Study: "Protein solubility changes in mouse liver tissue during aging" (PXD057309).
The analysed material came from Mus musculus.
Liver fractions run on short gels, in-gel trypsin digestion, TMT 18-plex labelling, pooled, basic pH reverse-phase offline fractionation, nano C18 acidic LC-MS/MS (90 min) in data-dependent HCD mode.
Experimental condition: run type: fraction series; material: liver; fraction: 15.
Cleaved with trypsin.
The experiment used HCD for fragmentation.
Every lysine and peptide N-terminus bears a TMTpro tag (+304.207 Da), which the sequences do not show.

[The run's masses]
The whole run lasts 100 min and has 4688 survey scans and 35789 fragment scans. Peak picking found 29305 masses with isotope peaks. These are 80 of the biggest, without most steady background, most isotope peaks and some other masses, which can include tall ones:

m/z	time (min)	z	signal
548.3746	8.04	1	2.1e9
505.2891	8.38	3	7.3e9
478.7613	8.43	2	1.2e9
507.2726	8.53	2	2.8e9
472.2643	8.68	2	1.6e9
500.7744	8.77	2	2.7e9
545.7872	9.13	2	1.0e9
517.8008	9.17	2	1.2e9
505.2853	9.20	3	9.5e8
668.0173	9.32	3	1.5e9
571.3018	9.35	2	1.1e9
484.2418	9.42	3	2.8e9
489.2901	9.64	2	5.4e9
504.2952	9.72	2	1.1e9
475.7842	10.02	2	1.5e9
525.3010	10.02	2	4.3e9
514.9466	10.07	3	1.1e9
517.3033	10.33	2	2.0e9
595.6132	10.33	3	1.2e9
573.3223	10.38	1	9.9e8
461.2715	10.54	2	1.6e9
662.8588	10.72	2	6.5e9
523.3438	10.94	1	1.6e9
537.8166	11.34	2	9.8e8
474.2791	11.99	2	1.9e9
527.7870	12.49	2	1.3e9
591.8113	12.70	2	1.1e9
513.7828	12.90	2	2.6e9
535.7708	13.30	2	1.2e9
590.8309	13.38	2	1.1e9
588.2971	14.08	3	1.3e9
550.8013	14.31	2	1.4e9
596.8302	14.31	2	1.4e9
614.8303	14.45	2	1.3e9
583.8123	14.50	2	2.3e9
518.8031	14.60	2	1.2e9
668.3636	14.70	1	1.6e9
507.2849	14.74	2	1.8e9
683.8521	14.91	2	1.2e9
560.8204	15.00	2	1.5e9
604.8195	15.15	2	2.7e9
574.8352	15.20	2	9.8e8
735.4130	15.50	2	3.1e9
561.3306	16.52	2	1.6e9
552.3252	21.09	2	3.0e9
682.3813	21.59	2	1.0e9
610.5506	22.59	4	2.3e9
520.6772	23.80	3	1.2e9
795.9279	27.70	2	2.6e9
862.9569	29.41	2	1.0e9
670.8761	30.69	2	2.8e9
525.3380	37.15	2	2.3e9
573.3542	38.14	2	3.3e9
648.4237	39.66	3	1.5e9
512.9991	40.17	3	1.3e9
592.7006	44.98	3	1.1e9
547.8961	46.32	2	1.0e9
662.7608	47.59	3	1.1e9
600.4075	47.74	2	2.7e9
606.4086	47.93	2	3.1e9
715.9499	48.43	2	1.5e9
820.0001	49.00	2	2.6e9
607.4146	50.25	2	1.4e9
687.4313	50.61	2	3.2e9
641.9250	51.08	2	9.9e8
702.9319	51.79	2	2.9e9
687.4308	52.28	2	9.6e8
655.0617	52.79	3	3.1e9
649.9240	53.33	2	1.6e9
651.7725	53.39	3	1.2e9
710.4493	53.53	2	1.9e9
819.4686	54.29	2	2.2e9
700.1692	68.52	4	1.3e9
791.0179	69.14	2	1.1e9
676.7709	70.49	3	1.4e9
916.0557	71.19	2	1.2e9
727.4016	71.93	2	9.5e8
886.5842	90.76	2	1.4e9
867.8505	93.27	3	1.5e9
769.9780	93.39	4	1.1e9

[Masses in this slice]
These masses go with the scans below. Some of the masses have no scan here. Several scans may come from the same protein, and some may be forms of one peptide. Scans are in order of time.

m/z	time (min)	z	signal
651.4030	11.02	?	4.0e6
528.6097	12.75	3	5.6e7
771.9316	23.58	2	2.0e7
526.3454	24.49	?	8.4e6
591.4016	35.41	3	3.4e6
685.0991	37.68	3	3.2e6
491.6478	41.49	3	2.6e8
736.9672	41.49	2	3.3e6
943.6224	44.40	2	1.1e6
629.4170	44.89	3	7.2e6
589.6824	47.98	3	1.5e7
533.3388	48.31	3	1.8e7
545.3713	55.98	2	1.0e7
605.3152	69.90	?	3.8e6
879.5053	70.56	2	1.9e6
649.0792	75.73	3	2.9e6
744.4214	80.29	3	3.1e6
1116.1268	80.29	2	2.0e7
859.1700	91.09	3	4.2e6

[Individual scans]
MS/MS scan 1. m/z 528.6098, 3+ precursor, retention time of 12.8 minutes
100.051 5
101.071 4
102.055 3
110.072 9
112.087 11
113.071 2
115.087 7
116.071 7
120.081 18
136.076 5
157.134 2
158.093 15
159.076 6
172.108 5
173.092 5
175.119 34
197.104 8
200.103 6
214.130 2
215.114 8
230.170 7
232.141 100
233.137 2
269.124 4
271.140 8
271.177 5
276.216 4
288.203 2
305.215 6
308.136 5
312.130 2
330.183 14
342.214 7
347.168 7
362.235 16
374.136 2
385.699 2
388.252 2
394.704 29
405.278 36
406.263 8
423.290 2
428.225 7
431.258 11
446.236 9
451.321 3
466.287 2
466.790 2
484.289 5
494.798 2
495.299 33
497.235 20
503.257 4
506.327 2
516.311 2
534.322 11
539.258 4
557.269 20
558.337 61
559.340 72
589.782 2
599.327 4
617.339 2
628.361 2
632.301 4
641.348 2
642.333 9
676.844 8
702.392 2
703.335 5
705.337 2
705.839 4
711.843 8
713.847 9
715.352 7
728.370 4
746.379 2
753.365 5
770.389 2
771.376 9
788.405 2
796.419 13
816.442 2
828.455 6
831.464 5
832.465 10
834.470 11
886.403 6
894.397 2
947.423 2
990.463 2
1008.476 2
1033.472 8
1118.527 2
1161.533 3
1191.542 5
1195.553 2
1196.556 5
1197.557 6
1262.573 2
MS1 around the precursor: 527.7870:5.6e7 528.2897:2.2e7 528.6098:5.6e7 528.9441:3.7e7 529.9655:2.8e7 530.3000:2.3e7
Leading candidate: TQFDEGRVDGR
Confidence: confident, 99%
Fragment matches: 101.071 immonium Q, 102.055 immonium E, 112.087 immonium R-NH3, 120.081 immonium F, 158.093 y1-NH3, 175.119 y1, 214.130 y2-H2O, 215.114 y2-NH3, 232.141 y2, 305.215 whole tag, 330.183 y6++, 347.168 y3, 385.699 y7-H2O++, 394.704 y7++, 406.263 b1, 428.225 y4-H2O, 446.236 y4, 506.327 a2, 516.311 b2-H2O, 534.322 b2, 589.782 y10++, 641.348 y6-H2O, 642.333 y6-NH3, 676.844 b9++, 770.389 y7-H2O, 771.376 y7-NH3, 788.405 y7, 796.419 b4, 886.403 y8-NH3, 1033.472 y9-NH3, 1161.533 y10-NH3

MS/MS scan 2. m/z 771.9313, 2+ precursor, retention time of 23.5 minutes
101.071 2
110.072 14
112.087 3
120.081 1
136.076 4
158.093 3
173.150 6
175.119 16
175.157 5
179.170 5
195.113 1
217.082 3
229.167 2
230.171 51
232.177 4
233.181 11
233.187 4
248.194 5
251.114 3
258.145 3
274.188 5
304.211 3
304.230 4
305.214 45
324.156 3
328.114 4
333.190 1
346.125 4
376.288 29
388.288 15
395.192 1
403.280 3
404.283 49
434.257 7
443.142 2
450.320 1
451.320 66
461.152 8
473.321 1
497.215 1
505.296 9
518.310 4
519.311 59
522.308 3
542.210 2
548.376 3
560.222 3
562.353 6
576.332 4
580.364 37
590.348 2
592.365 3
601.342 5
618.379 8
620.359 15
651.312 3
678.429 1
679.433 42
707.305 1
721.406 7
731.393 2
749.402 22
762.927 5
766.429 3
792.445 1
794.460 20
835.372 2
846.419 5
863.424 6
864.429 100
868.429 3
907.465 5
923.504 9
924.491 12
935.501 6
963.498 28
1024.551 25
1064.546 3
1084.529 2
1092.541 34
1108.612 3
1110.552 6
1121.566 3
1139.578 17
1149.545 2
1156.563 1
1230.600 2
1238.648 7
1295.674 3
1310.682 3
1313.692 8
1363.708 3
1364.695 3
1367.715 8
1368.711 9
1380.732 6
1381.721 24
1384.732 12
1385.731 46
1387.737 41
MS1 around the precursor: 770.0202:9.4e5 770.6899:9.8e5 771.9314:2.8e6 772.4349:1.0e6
Leading candidate: VDTEDVEK
Confidence: confident, 99%
Fragment matches: 217.082 DT internal, 305.214 whole tag, 328.114 DTE-H2O internal, 346.125 DTE internal, 376.288 a1, 404.283 b1, 451.320 y1, 461.152 DTED internal, 519.311 b2, 562.353 y2-H2O, 580.364 y2, 592.365 a3, 620.359 b3, 679.433 y3, 721.406 a4, 731.393 b4-H2O, 749.402 b4, 762.927 prec-H2O++, 794.460 y4, 846.419 b5-H2O, 864.429 b5, 923.504 y5, 935.501 a6, 963.498 b6, 1024.551 y6, 1064.546 a7, 1092.541 b7, 1121.566 y7-H2O, 1139.578 y7

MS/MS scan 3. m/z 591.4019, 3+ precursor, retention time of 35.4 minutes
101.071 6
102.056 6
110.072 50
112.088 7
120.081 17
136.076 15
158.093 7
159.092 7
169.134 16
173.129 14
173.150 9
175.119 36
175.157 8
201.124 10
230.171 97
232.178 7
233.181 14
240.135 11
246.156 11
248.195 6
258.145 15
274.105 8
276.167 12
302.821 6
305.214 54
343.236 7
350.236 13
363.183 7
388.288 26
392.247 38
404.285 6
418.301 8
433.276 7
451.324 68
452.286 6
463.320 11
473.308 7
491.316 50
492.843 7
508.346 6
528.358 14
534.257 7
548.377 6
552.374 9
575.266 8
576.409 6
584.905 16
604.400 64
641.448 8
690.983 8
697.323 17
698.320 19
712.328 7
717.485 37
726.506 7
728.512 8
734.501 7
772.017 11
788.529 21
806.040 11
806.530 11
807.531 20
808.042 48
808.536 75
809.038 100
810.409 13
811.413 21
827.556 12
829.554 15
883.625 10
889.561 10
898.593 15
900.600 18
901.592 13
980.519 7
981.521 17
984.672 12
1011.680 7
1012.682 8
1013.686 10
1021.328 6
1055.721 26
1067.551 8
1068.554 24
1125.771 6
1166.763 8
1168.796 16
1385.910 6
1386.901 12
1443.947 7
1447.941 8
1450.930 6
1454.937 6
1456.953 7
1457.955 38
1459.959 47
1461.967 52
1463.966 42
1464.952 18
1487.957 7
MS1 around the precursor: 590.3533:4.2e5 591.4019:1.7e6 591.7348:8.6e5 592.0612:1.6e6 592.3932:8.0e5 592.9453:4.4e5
Leading candidate: SVIIATKK
Confidence: confident, 99%
Fragment matches: 305.214 whole tag, 392.247 b1, 451.324 y1, 463.320 a2, 473.308 b2-H2O, 491.316 b2, 492.843 y3++, 528.358 y4++, 576.409 a3, 584.905 y5++, 604.400 b3, 641.448 y6++, 690.983 y7++, 717.485 b4, 788.529 b5, 883.625 y2, 889.561 b6, 984.672 y3, 1055.721 y4, 1168.796 y5

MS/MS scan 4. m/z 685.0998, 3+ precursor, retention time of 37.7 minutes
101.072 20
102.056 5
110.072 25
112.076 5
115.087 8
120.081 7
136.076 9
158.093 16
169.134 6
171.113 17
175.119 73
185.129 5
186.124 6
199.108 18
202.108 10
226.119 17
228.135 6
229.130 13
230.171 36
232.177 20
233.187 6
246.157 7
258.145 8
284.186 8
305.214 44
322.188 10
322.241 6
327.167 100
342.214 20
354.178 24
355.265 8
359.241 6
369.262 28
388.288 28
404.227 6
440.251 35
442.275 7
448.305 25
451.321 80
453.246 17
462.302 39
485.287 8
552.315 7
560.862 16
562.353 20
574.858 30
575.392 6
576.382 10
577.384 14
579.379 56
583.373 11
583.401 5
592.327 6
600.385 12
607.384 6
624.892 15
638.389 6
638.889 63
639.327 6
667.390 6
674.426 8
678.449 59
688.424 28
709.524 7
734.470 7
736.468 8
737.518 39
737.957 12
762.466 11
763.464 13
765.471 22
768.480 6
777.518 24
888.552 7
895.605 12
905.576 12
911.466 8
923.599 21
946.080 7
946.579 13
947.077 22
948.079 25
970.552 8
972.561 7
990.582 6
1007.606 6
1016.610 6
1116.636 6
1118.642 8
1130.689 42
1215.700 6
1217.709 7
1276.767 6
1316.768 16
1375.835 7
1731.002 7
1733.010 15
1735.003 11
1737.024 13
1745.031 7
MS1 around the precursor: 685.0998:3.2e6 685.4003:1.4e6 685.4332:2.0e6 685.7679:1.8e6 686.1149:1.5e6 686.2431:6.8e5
Leading candidate: KWPQQVVQK
Confidence: confident, 99%
Fragment matches: 101.072 immonium Q, 305.214 whole tag, 354.178 PQQ internal, 369.262 b1++, 451.321 y1, 453.246 PQQV internal, 462.302 b2++, 552.315 PQQVV internal, 562.353 y2-NH3, 574.858 b4++, 579.379 y2, 638.889 b5++, 678.449 y3, 688.424 b6++, 709.524 a1, 737.518 b1, 737.957 b7++, 777.518 y4, 888.552 y5-NH3, 895.605 a2, 905.576 y5, 923.599 b2, 1016.610 y6-NH3, 1130.689 y7, 1276.767 b5, 1316.768 y8, 1375.835 b6

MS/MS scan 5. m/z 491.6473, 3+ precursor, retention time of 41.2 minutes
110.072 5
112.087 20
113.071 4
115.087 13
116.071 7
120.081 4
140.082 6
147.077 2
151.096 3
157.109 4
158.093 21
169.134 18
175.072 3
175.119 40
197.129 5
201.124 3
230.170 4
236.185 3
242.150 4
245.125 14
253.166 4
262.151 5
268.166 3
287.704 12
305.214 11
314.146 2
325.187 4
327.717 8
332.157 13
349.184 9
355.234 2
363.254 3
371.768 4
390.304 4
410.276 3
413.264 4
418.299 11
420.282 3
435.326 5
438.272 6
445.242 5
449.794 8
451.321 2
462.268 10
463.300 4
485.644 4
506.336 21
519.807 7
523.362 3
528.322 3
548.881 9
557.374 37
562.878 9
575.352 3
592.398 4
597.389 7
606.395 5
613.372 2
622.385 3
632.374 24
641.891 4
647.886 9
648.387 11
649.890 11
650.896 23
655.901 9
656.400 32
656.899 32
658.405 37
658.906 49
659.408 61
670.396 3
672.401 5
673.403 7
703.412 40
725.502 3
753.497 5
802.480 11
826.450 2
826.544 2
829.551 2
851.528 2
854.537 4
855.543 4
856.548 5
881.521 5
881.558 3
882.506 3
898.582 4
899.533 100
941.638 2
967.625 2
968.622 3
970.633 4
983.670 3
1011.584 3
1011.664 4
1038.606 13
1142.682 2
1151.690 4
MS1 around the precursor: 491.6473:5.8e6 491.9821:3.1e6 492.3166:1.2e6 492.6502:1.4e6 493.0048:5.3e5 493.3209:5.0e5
Leading candidate: LRPVAGLLSSR
Confidence: confident, 99%
Fragment matches: 112.087 immonium R-NH3, 147.077 SS-CO internal, 157.109 y1-H2O, 158.093 y1-NH3, 169.134 PV-CO internal, 175.072 SS internal, 175.119 y1, 197.129 PV internal, 201.124 LS internal, 242.150 AGL internal, 245.125 y2-NH3, 262.151 y2, 268.166 y8+++, 287.704 b2++, 305.214 whole tag, 325.187 PVAG internal, 327.717 b3-NH3++, 332.157 y3-NH3, 349.184 y3, 355.234 AGLL internal, 390.304 a1, 418.299 b1, 438.272 PVAGL internal, 445.242 y4-NH3, 449.794 b6++, 462.268 y4, 485.644 prec-H2O+++, 506.336 b7++, 519.807 y10-NH3++, 528.322 y10++, 557.374 b2-NH3, 562.878 b8++, 575.352 y5, 597.389 b9-H2O++, 606.395 b9++, 632.374 y6, 703.412 y7, 753.497 b4-NH3, 802.480 y8, 881.521 y9-H2O, 881.558 b6-NH3, 882.506 y9-NH3, 898.582 b6, 899.533 y9, 983.670 a7, 1011.664 b7, 1038.606 y10-NH3

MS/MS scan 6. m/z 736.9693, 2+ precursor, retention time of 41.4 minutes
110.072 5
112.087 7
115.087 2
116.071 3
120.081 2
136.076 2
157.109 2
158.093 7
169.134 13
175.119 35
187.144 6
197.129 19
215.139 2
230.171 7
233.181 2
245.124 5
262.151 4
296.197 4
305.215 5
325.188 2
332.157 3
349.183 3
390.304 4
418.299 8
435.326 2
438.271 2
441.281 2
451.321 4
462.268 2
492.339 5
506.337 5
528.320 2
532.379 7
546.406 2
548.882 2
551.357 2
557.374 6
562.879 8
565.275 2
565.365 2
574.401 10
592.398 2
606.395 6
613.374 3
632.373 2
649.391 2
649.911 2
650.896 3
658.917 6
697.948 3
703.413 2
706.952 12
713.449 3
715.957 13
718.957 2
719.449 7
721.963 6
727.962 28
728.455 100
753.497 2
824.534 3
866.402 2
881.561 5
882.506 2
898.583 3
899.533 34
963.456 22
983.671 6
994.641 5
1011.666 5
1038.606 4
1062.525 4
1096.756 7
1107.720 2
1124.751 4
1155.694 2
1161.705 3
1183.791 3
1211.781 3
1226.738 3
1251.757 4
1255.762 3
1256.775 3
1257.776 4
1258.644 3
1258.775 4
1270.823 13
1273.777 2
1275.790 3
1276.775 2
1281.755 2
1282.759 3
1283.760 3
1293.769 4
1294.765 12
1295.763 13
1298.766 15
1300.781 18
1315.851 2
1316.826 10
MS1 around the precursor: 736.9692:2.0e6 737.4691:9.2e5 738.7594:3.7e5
The same neutral mass as scan 5, at another charge and at about the same time. Shared peaks include that scan's y1, y2, y3, y4, y6, y7, y9 and y10++.
Leading candidate: LRPVAGLLSSR
Confidence: confident, 99%
Fragment matches: 112.087 immonium R-NH3, 157.109 y1-H2O, 158.093 y1-NH3, 169.134 PV-CO internal, 175.119 y1, 197.129 PV internal, 245.124 y2-NH3, 262.151 y2, 305.215 whole tag, 325.188 PVAG internal, 332.157 y3-NH3, 349.183 y3, 390.304 a1, 418.299 b1, 438.271 PVAGL internal, 441.281 b6-NH3++, 462.268 y4, 506.337 b7++, 528.320 y10++, 546.406 a2, 551.357 PVAGLL internal, 557.374 b2-NH3, 562.879 b8++, 574.401 b2, 606.395 b9++, 632.373 y6, 649.911 b10++, 703.413 y7, 727.962 prec-H2O++, 728.455 prec-NH3++, 753.497 b4-NH3, 824.534 b5-NH3, 881.561 b6-NH3, 882.506 y9-NH3, 898.583 b6, 899.533 y9, 983.671 a7, 994.641 b7-NH3, 1011.666 b7, 1038.606 y10-NH3, 1096.756 a8, 1107.720 b8-NH3, 1124.751 b8, 1183.791 a9, 1211.781 b9

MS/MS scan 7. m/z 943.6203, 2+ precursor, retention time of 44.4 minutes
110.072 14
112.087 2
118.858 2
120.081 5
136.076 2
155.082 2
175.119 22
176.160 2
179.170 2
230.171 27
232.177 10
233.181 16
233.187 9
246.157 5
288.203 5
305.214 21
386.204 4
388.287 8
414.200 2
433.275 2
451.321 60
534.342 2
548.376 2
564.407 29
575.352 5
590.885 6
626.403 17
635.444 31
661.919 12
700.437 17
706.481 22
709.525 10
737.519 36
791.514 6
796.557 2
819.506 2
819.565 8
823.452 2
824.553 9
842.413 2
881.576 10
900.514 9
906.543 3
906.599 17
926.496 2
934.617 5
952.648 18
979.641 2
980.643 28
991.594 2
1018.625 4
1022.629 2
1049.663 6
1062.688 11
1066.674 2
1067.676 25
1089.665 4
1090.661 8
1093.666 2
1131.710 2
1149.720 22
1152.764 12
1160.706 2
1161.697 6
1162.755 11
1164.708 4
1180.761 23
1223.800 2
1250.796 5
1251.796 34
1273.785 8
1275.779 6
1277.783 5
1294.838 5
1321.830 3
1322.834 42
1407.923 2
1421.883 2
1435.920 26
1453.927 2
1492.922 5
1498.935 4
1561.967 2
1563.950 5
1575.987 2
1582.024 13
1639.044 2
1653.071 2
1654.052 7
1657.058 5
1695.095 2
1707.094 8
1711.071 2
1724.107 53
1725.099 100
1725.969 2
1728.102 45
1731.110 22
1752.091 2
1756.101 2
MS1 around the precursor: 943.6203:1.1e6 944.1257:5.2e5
Leading candidate: KSGSVVRLK
Confidence: likely, 75%
Alternative assignments: KSGVSVRLK [unlikely, 15%]
Fragment matches for the leading candidate: 112.087 immonium R-NH3, 305.214 whole tag, 451.321 y1, 534.342 b5++, 564.407 y2, 575.352 b6-NH3++, 661.919 b7++, 709.525 a1, 737.519 b1, 796.557 a2, 819.565 y4, 824.553 b2, 881.576 b3, 934.617 prec-H2O++, 1049.663 b5-H2O, 1062.688 y7, 1067.676 b5, 1131.710 y8-H2O, 1149.720 y8, 1322.834 b7, 1407.923 a8, 1435.920 b8

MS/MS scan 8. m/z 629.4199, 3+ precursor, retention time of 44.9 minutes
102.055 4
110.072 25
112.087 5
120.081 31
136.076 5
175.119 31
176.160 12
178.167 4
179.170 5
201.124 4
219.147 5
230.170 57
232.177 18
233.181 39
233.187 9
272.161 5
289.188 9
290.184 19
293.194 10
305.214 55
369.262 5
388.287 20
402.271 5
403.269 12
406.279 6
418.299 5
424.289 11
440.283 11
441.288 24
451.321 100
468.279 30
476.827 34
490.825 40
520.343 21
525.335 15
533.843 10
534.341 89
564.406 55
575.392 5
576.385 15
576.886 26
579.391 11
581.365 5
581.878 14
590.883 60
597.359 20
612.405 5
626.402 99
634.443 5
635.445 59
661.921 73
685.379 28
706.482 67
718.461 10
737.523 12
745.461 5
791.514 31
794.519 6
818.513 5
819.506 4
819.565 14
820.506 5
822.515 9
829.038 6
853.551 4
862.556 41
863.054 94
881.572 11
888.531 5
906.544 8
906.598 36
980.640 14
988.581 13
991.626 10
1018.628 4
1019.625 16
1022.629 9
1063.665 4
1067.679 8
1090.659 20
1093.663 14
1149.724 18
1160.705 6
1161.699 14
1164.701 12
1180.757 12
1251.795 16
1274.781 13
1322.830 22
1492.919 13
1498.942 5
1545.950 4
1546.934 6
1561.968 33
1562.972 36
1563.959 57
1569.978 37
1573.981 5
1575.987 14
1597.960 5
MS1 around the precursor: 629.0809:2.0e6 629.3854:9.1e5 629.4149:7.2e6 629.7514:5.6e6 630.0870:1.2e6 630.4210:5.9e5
Leading candidate: KSGSVVRLK
Confidence: likely, 75%
Alternative assignments: KSGVSVRLK [unlikely, 20%]
Fragment matches for the leading candidate: 112.087 immonium R-NH3, 305.214 whole tag, 369.262 b1++, 441.288 b3++, 451.321 y1, 525.335 b5-H2O++, 534.341 b5++, 564.406 y2, 661.921 b7++, 718.461 b8++, 737.523 b1, 819.565 y4, 881.572 b3, 1067.679 b5, 1149.724 y8, 1322.830 b7

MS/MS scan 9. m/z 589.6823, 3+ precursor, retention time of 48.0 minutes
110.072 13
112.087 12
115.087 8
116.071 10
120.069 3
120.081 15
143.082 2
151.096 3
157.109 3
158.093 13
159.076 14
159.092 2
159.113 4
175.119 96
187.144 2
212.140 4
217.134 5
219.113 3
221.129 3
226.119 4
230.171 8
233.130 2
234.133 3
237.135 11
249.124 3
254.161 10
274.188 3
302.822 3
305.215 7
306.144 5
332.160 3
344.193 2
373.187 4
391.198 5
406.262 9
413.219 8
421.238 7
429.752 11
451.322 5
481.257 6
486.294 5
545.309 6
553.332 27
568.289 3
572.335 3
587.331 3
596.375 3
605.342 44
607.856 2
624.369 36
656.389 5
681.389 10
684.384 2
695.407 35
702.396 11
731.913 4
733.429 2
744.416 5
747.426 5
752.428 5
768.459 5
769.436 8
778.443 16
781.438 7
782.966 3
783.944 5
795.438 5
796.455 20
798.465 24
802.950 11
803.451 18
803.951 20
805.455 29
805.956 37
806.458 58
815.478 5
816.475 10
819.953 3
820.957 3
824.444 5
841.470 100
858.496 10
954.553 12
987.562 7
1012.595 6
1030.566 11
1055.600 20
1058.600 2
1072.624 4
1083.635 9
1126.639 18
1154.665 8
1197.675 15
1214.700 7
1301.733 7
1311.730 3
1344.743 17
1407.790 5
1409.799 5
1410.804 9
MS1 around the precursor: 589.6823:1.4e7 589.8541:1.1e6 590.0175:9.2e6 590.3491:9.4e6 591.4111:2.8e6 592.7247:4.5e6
Leading candidate: TFAATIPRPFSVR
Confidence: confident, 99%
Fragment matches: 112.087 immonium R-NH3, 115.087 AA-CO internal, 120.081 immonium F, 143.082 AA internal, 157.109 y1-H2O, 158.093 y1-NH3, 175.119 y1, 219.113 FA internal, 254.161 PR internal, 274.188 y2, 305.215 whole tag, 332.160 PFS internal, 344.193 y3-NH3, 391.198 FAAT internal, 406.262 b1, 421.238 y7-NH3++, 429.752 y7++, 486.294 y8++, 553.332 b2, 572.335 y10++, 587.331 y5-H2O, 596.375 a3, 605.342 y5, 607.856 y11++, 624.369 b3, 681.389 y12++, 684.384 PRPFSV internal, 695.407 b4, 744.416 y6-NH3, 747.426 b11++, 768.459 a5, 778.443 b5-H2O, 796.455 b5, 841.470 y7-NH3, 858.496 y7, 954.553 y8-NH3, 1055.600 y9-NH3, 1072.624 y9, 1126.639 y10-NH3, 1197.675 y11-NH3, 1214.700 y11, 1344.743 y12-NH3

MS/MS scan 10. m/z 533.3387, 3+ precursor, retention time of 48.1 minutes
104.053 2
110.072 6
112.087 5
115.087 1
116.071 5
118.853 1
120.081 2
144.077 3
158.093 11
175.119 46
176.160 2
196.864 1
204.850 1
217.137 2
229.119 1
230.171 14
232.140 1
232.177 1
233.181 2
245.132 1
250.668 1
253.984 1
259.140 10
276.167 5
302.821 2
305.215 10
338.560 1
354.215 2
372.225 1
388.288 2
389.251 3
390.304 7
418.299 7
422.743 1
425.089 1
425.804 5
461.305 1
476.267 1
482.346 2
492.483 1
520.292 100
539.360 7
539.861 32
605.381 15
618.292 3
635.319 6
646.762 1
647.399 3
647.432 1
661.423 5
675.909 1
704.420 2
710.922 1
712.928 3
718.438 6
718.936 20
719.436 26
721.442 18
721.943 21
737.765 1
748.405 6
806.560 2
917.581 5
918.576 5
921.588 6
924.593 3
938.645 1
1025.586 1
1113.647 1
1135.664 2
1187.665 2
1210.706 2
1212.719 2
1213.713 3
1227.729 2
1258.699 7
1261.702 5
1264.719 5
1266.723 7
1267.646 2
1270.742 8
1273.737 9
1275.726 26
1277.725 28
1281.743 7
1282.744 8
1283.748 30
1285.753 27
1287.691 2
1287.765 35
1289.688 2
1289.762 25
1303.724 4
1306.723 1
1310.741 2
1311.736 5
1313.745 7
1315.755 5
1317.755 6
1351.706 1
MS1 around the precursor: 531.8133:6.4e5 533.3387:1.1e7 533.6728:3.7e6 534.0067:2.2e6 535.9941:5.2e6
Leading candidate: LKLDMLTR
Confidence: confident, 99%
Fragment matches: 104.053 immonium M, 112.087 immonium R-NH3, 158.093 y1-NH3, 175.119 y1, 259.140 y2-NH3, 276.167 y2, 305.215 whole tag, 372.225 y3-NH3, 389.251 y3, 390.304 a1, 418.299 b1, 425.804 b2++, 482.346 b3++, 520.292 y4, 539.861 b4++, 605.381 b5++, 618.292 y5-NH3, 635.319 y5, 661.423 KLD internal, 748.405 y6

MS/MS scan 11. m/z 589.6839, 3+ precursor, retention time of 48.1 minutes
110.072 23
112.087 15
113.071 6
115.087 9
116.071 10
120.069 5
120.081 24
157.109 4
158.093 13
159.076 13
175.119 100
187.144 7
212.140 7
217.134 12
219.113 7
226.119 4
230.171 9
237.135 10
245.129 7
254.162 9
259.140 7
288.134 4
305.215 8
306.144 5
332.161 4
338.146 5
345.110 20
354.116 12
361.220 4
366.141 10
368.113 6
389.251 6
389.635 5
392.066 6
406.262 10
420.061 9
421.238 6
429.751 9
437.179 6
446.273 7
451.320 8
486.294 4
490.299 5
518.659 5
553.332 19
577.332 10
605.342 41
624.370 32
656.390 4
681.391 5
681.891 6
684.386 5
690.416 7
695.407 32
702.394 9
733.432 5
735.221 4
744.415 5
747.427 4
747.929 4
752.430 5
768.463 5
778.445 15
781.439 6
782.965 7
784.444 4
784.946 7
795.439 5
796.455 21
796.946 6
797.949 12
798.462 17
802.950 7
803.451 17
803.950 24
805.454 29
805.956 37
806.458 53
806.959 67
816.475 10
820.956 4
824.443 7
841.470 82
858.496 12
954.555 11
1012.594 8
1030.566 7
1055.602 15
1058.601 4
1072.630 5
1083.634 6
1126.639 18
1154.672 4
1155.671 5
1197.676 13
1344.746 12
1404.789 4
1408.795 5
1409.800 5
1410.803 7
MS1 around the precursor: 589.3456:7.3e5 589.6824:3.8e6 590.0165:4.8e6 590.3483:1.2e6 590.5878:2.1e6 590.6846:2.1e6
Same precursor as scan 9 and at about the same time. The peaks in common include that scan's b11++, y1, y5, y7, y7++, y8++, y9 and y12++.
Leading candidate: TFAATIPRPFSVR
Confidence: confident, 99%
Fragment matches: 112.087 immonium R-NH3, 120.081 immonium F, 157.109 y1-H2O, 158.093 y1-NH3, 175.119 y1, 217.134 PF-CO internal, 219.113 FA internal, 245.129 PF internal, 254.162 PR internal, 305.215 whole tag, 332.161 PFS internal, 361.220 y3, 406.262 b1, 421.238 y7-NH3++, 429.751 y7++, 486.294 y8++, 553.332 b2, 605.342 y5, 624.370 b3, 681.391 y12++, 681.891 y12++ M+1, 684.386 PRPFSV internal, 695.407 b4, 744.415 y6-NH3, 747.427 b11++, 747.929 b11++ M+1, 768.463 a5, 778.445 b5-H2O, 796.455 b5, 841.470 y7-NH3, 858.496 y7, 954.555 y8-NH3, 1055.602 y9-NH3, 1072.630 y9, 1126.639 y10-NH3, 1197.676 y11-NH3, 1344.746 y12-NH3

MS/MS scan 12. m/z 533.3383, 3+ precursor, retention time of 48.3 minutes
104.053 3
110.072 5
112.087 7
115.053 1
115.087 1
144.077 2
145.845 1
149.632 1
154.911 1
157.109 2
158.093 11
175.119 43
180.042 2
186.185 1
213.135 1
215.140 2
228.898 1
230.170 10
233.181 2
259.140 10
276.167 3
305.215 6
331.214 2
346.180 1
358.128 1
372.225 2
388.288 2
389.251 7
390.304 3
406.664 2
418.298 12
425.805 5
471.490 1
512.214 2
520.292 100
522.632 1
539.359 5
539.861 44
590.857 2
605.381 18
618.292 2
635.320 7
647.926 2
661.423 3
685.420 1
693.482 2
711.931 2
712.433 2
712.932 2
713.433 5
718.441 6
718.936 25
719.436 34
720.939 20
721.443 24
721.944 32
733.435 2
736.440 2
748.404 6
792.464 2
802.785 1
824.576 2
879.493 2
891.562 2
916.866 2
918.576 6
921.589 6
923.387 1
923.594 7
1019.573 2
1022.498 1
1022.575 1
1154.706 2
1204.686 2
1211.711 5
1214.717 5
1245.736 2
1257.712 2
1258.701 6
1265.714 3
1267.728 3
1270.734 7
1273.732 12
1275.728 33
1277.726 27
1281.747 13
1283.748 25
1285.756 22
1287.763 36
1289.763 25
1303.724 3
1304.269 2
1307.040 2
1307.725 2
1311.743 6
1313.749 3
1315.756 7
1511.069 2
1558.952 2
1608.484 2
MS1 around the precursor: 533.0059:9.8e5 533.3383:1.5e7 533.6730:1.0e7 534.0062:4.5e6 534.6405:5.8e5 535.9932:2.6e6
The same precursor as scan 10 and at about the same time. The peaks in common include scan 10's b4++, b5++, y1, y2, y3, y4, y5 and y6.
Leading candidate: LKLDMLTR
Confidence: confident, 99%
Fragment matches: 104.053 immonium M, 112.087 immonium R-NH3, 157.109 y1-H2O, 158.093 y1-NH3, 175.119 y1, 259.140 y2-NH3, 276.167 y2, 305.215 whole tag, 346.180 MLT internal, 372.225 y3-NH3, 389.251 y3, 390.304 a1, 418.298 b1, 425.805 b2++, 520.292 y4, 539.861 b4++, 590.857 y7++, 605.381 b5++, 618.292 y5-NH3, 635.320 y5, 661.423 KLD internal, 748.404 y6, 792.464 KLDM internal

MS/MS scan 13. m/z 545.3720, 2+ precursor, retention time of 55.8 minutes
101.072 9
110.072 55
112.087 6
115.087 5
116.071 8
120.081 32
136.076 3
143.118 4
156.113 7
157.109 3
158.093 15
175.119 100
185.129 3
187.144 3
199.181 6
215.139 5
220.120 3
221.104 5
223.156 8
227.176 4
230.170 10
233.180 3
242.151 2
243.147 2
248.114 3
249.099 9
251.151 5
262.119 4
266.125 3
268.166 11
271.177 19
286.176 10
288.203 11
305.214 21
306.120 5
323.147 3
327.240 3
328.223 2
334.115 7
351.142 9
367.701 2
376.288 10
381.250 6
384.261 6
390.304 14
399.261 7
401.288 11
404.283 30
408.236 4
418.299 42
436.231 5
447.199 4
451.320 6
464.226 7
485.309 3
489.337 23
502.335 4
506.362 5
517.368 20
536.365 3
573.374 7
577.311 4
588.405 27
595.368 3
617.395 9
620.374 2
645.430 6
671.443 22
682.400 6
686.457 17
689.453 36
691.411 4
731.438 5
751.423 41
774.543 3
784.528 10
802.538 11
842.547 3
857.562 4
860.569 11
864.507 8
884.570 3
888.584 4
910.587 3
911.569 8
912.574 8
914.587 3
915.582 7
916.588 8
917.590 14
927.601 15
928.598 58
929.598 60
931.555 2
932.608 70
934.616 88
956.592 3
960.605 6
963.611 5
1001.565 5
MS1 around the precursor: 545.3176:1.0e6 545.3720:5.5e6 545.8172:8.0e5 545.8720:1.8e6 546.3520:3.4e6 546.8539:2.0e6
Leading candidate: VIATLLR
Confidence: probable, 90%
Alternative assignments: VLATLLR [unlikely, 10%]
Fragment matches for the leading candidate: 112.087 immonium R-NH3, 157.109 y1-H2O, 158.093 y1-NH3, 175.119 y1, 268.166 IAT-H2O internal, 271.177 y2-NH3, 286.176 IAT internal, 288.203 y2, 305.214 whole tag, 328.223 TLL internal, 376.288 a1, 384.261 y3-NH3, 399.261 IATL internal, 401.288 y3, 404.283 b1, 485.309 y4-NH3, 502.335 y4, 517.368 b2, 536.365 prec-H2O++, 573.374 y5, 588.405 b3, 671.443 b4-H2O, 686.457 y6, 689.453 b4, 774.543 a5, 784.528 b5-H2O, 802.538 b5

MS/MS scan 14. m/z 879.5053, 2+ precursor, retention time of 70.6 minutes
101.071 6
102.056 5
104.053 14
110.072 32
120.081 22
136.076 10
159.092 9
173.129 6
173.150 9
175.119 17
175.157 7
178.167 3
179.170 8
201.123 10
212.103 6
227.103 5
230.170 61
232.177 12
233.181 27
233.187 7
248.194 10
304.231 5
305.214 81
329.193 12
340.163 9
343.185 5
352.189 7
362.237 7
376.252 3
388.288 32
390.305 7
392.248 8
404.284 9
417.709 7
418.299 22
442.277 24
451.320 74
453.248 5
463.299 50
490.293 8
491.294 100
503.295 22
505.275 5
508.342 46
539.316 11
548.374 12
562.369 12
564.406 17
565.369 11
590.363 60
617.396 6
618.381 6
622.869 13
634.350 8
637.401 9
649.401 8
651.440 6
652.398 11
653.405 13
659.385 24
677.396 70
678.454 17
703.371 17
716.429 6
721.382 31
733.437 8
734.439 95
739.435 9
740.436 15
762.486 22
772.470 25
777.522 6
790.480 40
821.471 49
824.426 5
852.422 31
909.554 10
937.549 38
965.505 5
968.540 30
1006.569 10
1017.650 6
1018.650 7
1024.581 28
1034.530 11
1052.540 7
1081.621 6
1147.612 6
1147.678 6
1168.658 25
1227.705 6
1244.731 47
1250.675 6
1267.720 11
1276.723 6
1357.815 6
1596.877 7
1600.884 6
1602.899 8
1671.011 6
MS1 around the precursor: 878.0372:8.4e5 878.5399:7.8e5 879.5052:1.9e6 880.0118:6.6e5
Leading candidate: WVSIFSPEGK
Confidence: probable, 90%
Fragment matches: 102.056 immonium E, 120.081 immonium F, 159.092 immonium W, 173.129 SI-CO internal, 201.123 SI internal, 227.103 PE internal, 305.214 whole tag, 451.320 y1, 463.299 a1, 491.294 b1, 508.342 y2, 562.369 a2, 590.363 b2, 649.401 a3, 659.385 b3-H2O, 677.396 b3, 716.429 y4-H2O, 734.439 y4, 762.486 a4, 772.470 b4-H2O, 790.480 b4, 821.471 y5, 909.554 a5, 937.549 b5, 968.540 y6, 1006.569 b6-H2O, 1024.581 b6, 1081.621 y7, 1168.658 y8, 1250.675 b8, 1267.720 y9

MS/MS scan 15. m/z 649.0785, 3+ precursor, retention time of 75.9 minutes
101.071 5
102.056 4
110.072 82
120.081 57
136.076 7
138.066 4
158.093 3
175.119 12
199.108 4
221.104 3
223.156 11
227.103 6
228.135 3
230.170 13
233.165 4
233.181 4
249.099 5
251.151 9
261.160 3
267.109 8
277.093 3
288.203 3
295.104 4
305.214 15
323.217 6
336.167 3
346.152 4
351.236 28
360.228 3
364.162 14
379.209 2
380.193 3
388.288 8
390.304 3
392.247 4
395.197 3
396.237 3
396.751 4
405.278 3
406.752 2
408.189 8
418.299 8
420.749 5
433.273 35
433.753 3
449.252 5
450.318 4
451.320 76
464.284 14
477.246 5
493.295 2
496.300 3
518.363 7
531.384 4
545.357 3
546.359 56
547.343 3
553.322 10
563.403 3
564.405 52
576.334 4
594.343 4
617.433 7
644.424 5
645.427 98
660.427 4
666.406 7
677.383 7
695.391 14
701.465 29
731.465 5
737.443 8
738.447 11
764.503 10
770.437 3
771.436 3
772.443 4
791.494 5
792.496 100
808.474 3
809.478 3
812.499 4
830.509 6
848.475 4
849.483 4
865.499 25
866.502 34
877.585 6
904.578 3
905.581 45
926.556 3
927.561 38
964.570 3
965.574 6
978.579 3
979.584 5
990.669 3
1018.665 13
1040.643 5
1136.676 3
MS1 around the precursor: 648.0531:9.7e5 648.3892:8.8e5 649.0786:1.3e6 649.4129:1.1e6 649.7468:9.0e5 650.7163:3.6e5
Leading candidate: QLVFLLPEHLK
Confidence: confident, 99%
Fragment matches: 101.071 immonium Q, 102.056 immonium E, 110.072 immonium H, 120.081 immonium F, 199.108 PE-CO internal, 223.156 HL-CO internal, 227.103 PE internal, 233.165 FL-CO internal, 249.099 EH-H2O internal, 251.151 HL internal, 261.160 FL internal, 267.109 EH internal, 305.214 whole tag, 346.152 PEH-H2O internal, 351.236 y3++, 360.228 LVF internal, 364.162 PEH internal, 380.193 EHL internal, 405.278 a1, 406.752 y4-H2O++, 433.273 b1, 451.320 y1, 464.284 y5++, 477.246 LPEH internal, 518.363 a2, 546.359 b2, 564.405 y2, 617.433 a3, 645.427 b3, 701.465 y3, 764.503 a4, 792.496 b4, 812.499 y4-H2O, 830.509 y4, 877.585 a5, 905.581 b5, 927.561 y5, 990.669 a6, 1018.665 b6, 1040.643 y6
Likely co-fragmented peptide: STTTIGLVQALGAHLR/3 at m/z 648.05, with 175.119 y1, 288.203 y2, 493.295 b2, 496.300 y4, 553.322 y5, 594.343 b3, 666.406 y6, 695.391 b4, 737.443 y7, 808.474 b5, 865.499 b6, 964.570 y9, 978.579 b7

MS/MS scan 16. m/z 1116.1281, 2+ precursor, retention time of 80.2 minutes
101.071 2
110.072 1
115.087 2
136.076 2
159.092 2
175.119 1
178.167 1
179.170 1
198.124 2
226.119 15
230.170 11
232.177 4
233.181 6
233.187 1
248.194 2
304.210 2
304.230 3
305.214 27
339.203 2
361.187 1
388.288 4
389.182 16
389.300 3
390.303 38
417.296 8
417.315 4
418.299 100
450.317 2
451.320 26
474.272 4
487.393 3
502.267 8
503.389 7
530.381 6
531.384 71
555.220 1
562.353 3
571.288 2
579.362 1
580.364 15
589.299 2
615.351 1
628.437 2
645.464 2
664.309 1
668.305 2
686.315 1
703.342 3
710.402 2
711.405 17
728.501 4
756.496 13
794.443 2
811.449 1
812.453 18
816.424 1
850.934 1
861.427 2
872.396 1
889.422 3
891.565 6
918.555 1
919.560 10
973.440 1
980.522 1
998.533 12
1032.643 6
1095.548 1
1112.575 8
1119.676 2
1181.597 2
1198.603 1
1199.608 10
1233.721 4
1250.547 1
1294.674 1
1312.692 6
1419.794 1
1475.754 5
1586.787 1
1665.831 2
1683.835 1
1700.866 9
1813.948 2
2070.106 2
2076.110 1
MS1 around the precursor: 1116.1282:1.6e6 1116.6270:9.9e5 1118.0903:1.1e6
Leading candidate: ILPQYLSNWTMEK
Confidence: confident, 99%
Fragment matches: 101.071 immonium Q, 136.076 immonium Y, 159.092 immonium W, 198.124 PQ-CO internal, 226.119 PQ internal, 305.214 whole tag, 339.203 LPQ internal, 389.182 PQY internal, 390.303 a1, 418.299 b1, 451.320 y1, 502.267 LPQY internal, 503.389 a2, 531.384 b2, 562.353 y2-H2O, 580.364 y2, 589.299 PQYLS internal, 628.437 b3, 703.342 PQYLSN internal, 711.405 y3, 728.501 a4, 756.496 b4, 794.443 y4-H2O, 812.453 y4, 850.934 y11++, 891.565 a5, 919.560 b5, 980.522 y5-H2O, 998.533 y5, 1032.643 b6, 1095.548 y6-NH3, 1112.575 y6, 1119.676 b7, 1181.597 y7-H2O, 1199.608 y7, 1233.721 b8, 1294.674 y8-H2O, 1312.692 y8, 1419.794 b9, 1475.754 y9, 1586.787 y10-NH3, 1683.835 y11-NH3, 1700.866 y11, 1813.948 y12

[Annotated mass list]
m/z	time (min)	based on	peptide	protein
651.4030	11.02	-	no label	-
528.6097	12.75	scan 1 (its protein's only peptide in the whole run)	TQFDEGRVDGR	Ppfibp1 (rests on one peptide)
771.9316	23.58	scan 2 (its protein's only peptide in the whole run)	VDTEDVEK	Sae1 (rests on one peptide)
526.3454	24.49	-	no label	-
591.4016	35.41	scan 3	SVIIATKK	Lrba
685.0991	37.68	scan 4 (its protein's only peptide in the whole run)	KWPQQVVQK	Hmga2 (rests on one peptide)
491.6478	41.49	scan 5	LRPVAGLLSSR	Pah
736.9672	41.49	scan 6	LRPVAGLLSSR	Pah
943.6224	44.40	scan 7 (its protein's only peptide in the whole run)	KSGSVVRLK (uncertain)	Arhgap11a, if the peptide is right (rests on one peptide)
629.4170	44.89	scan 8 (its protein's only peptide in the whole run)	KSGSVVRLK (uncertain)	Arhgap11a, if the peptide is right (rests on one peptide)
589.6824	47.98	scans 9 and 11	TFAATIPRPFSVR	Pah
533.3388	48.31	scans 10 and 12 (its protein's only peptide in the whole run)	LKLDMLTR	Rint1 (rests on one peptide)
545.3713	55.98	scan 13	VIATLLR	Lrba (or a close relative)
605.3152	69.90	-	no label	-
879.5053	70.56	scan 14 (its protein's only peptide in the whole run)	WVSIFSPEGK	Trim3 (rests on one peptide)
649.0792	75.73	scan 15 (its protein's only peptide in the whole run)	QLVFLLPEHLK	Rnaseh2b (rests on one peptide)
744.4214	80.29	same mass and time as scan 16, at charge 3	ILPQYLSNWTMEK	Aifm1
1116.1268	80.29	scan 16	ILPQYLSNWTMEK	Aifm1
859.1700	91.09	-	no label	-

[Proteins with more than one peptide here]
- Scans 3 and 13: 2 peptides of Lipopolysaccharide-responsive and beige-like anchor protein (Lrba, Q9ESE1). These scans cover residues 821-827 and 1728-1735 of its 2856 residues. 1 of the peptides could also come from a close relative.
- Scans 5, 6, 9 and 11: 2 peptides of Phenylalanine-4-hydroxylase (Pah, P16331). These scans cover residues 242-252 and 401-413 of its 453 residues.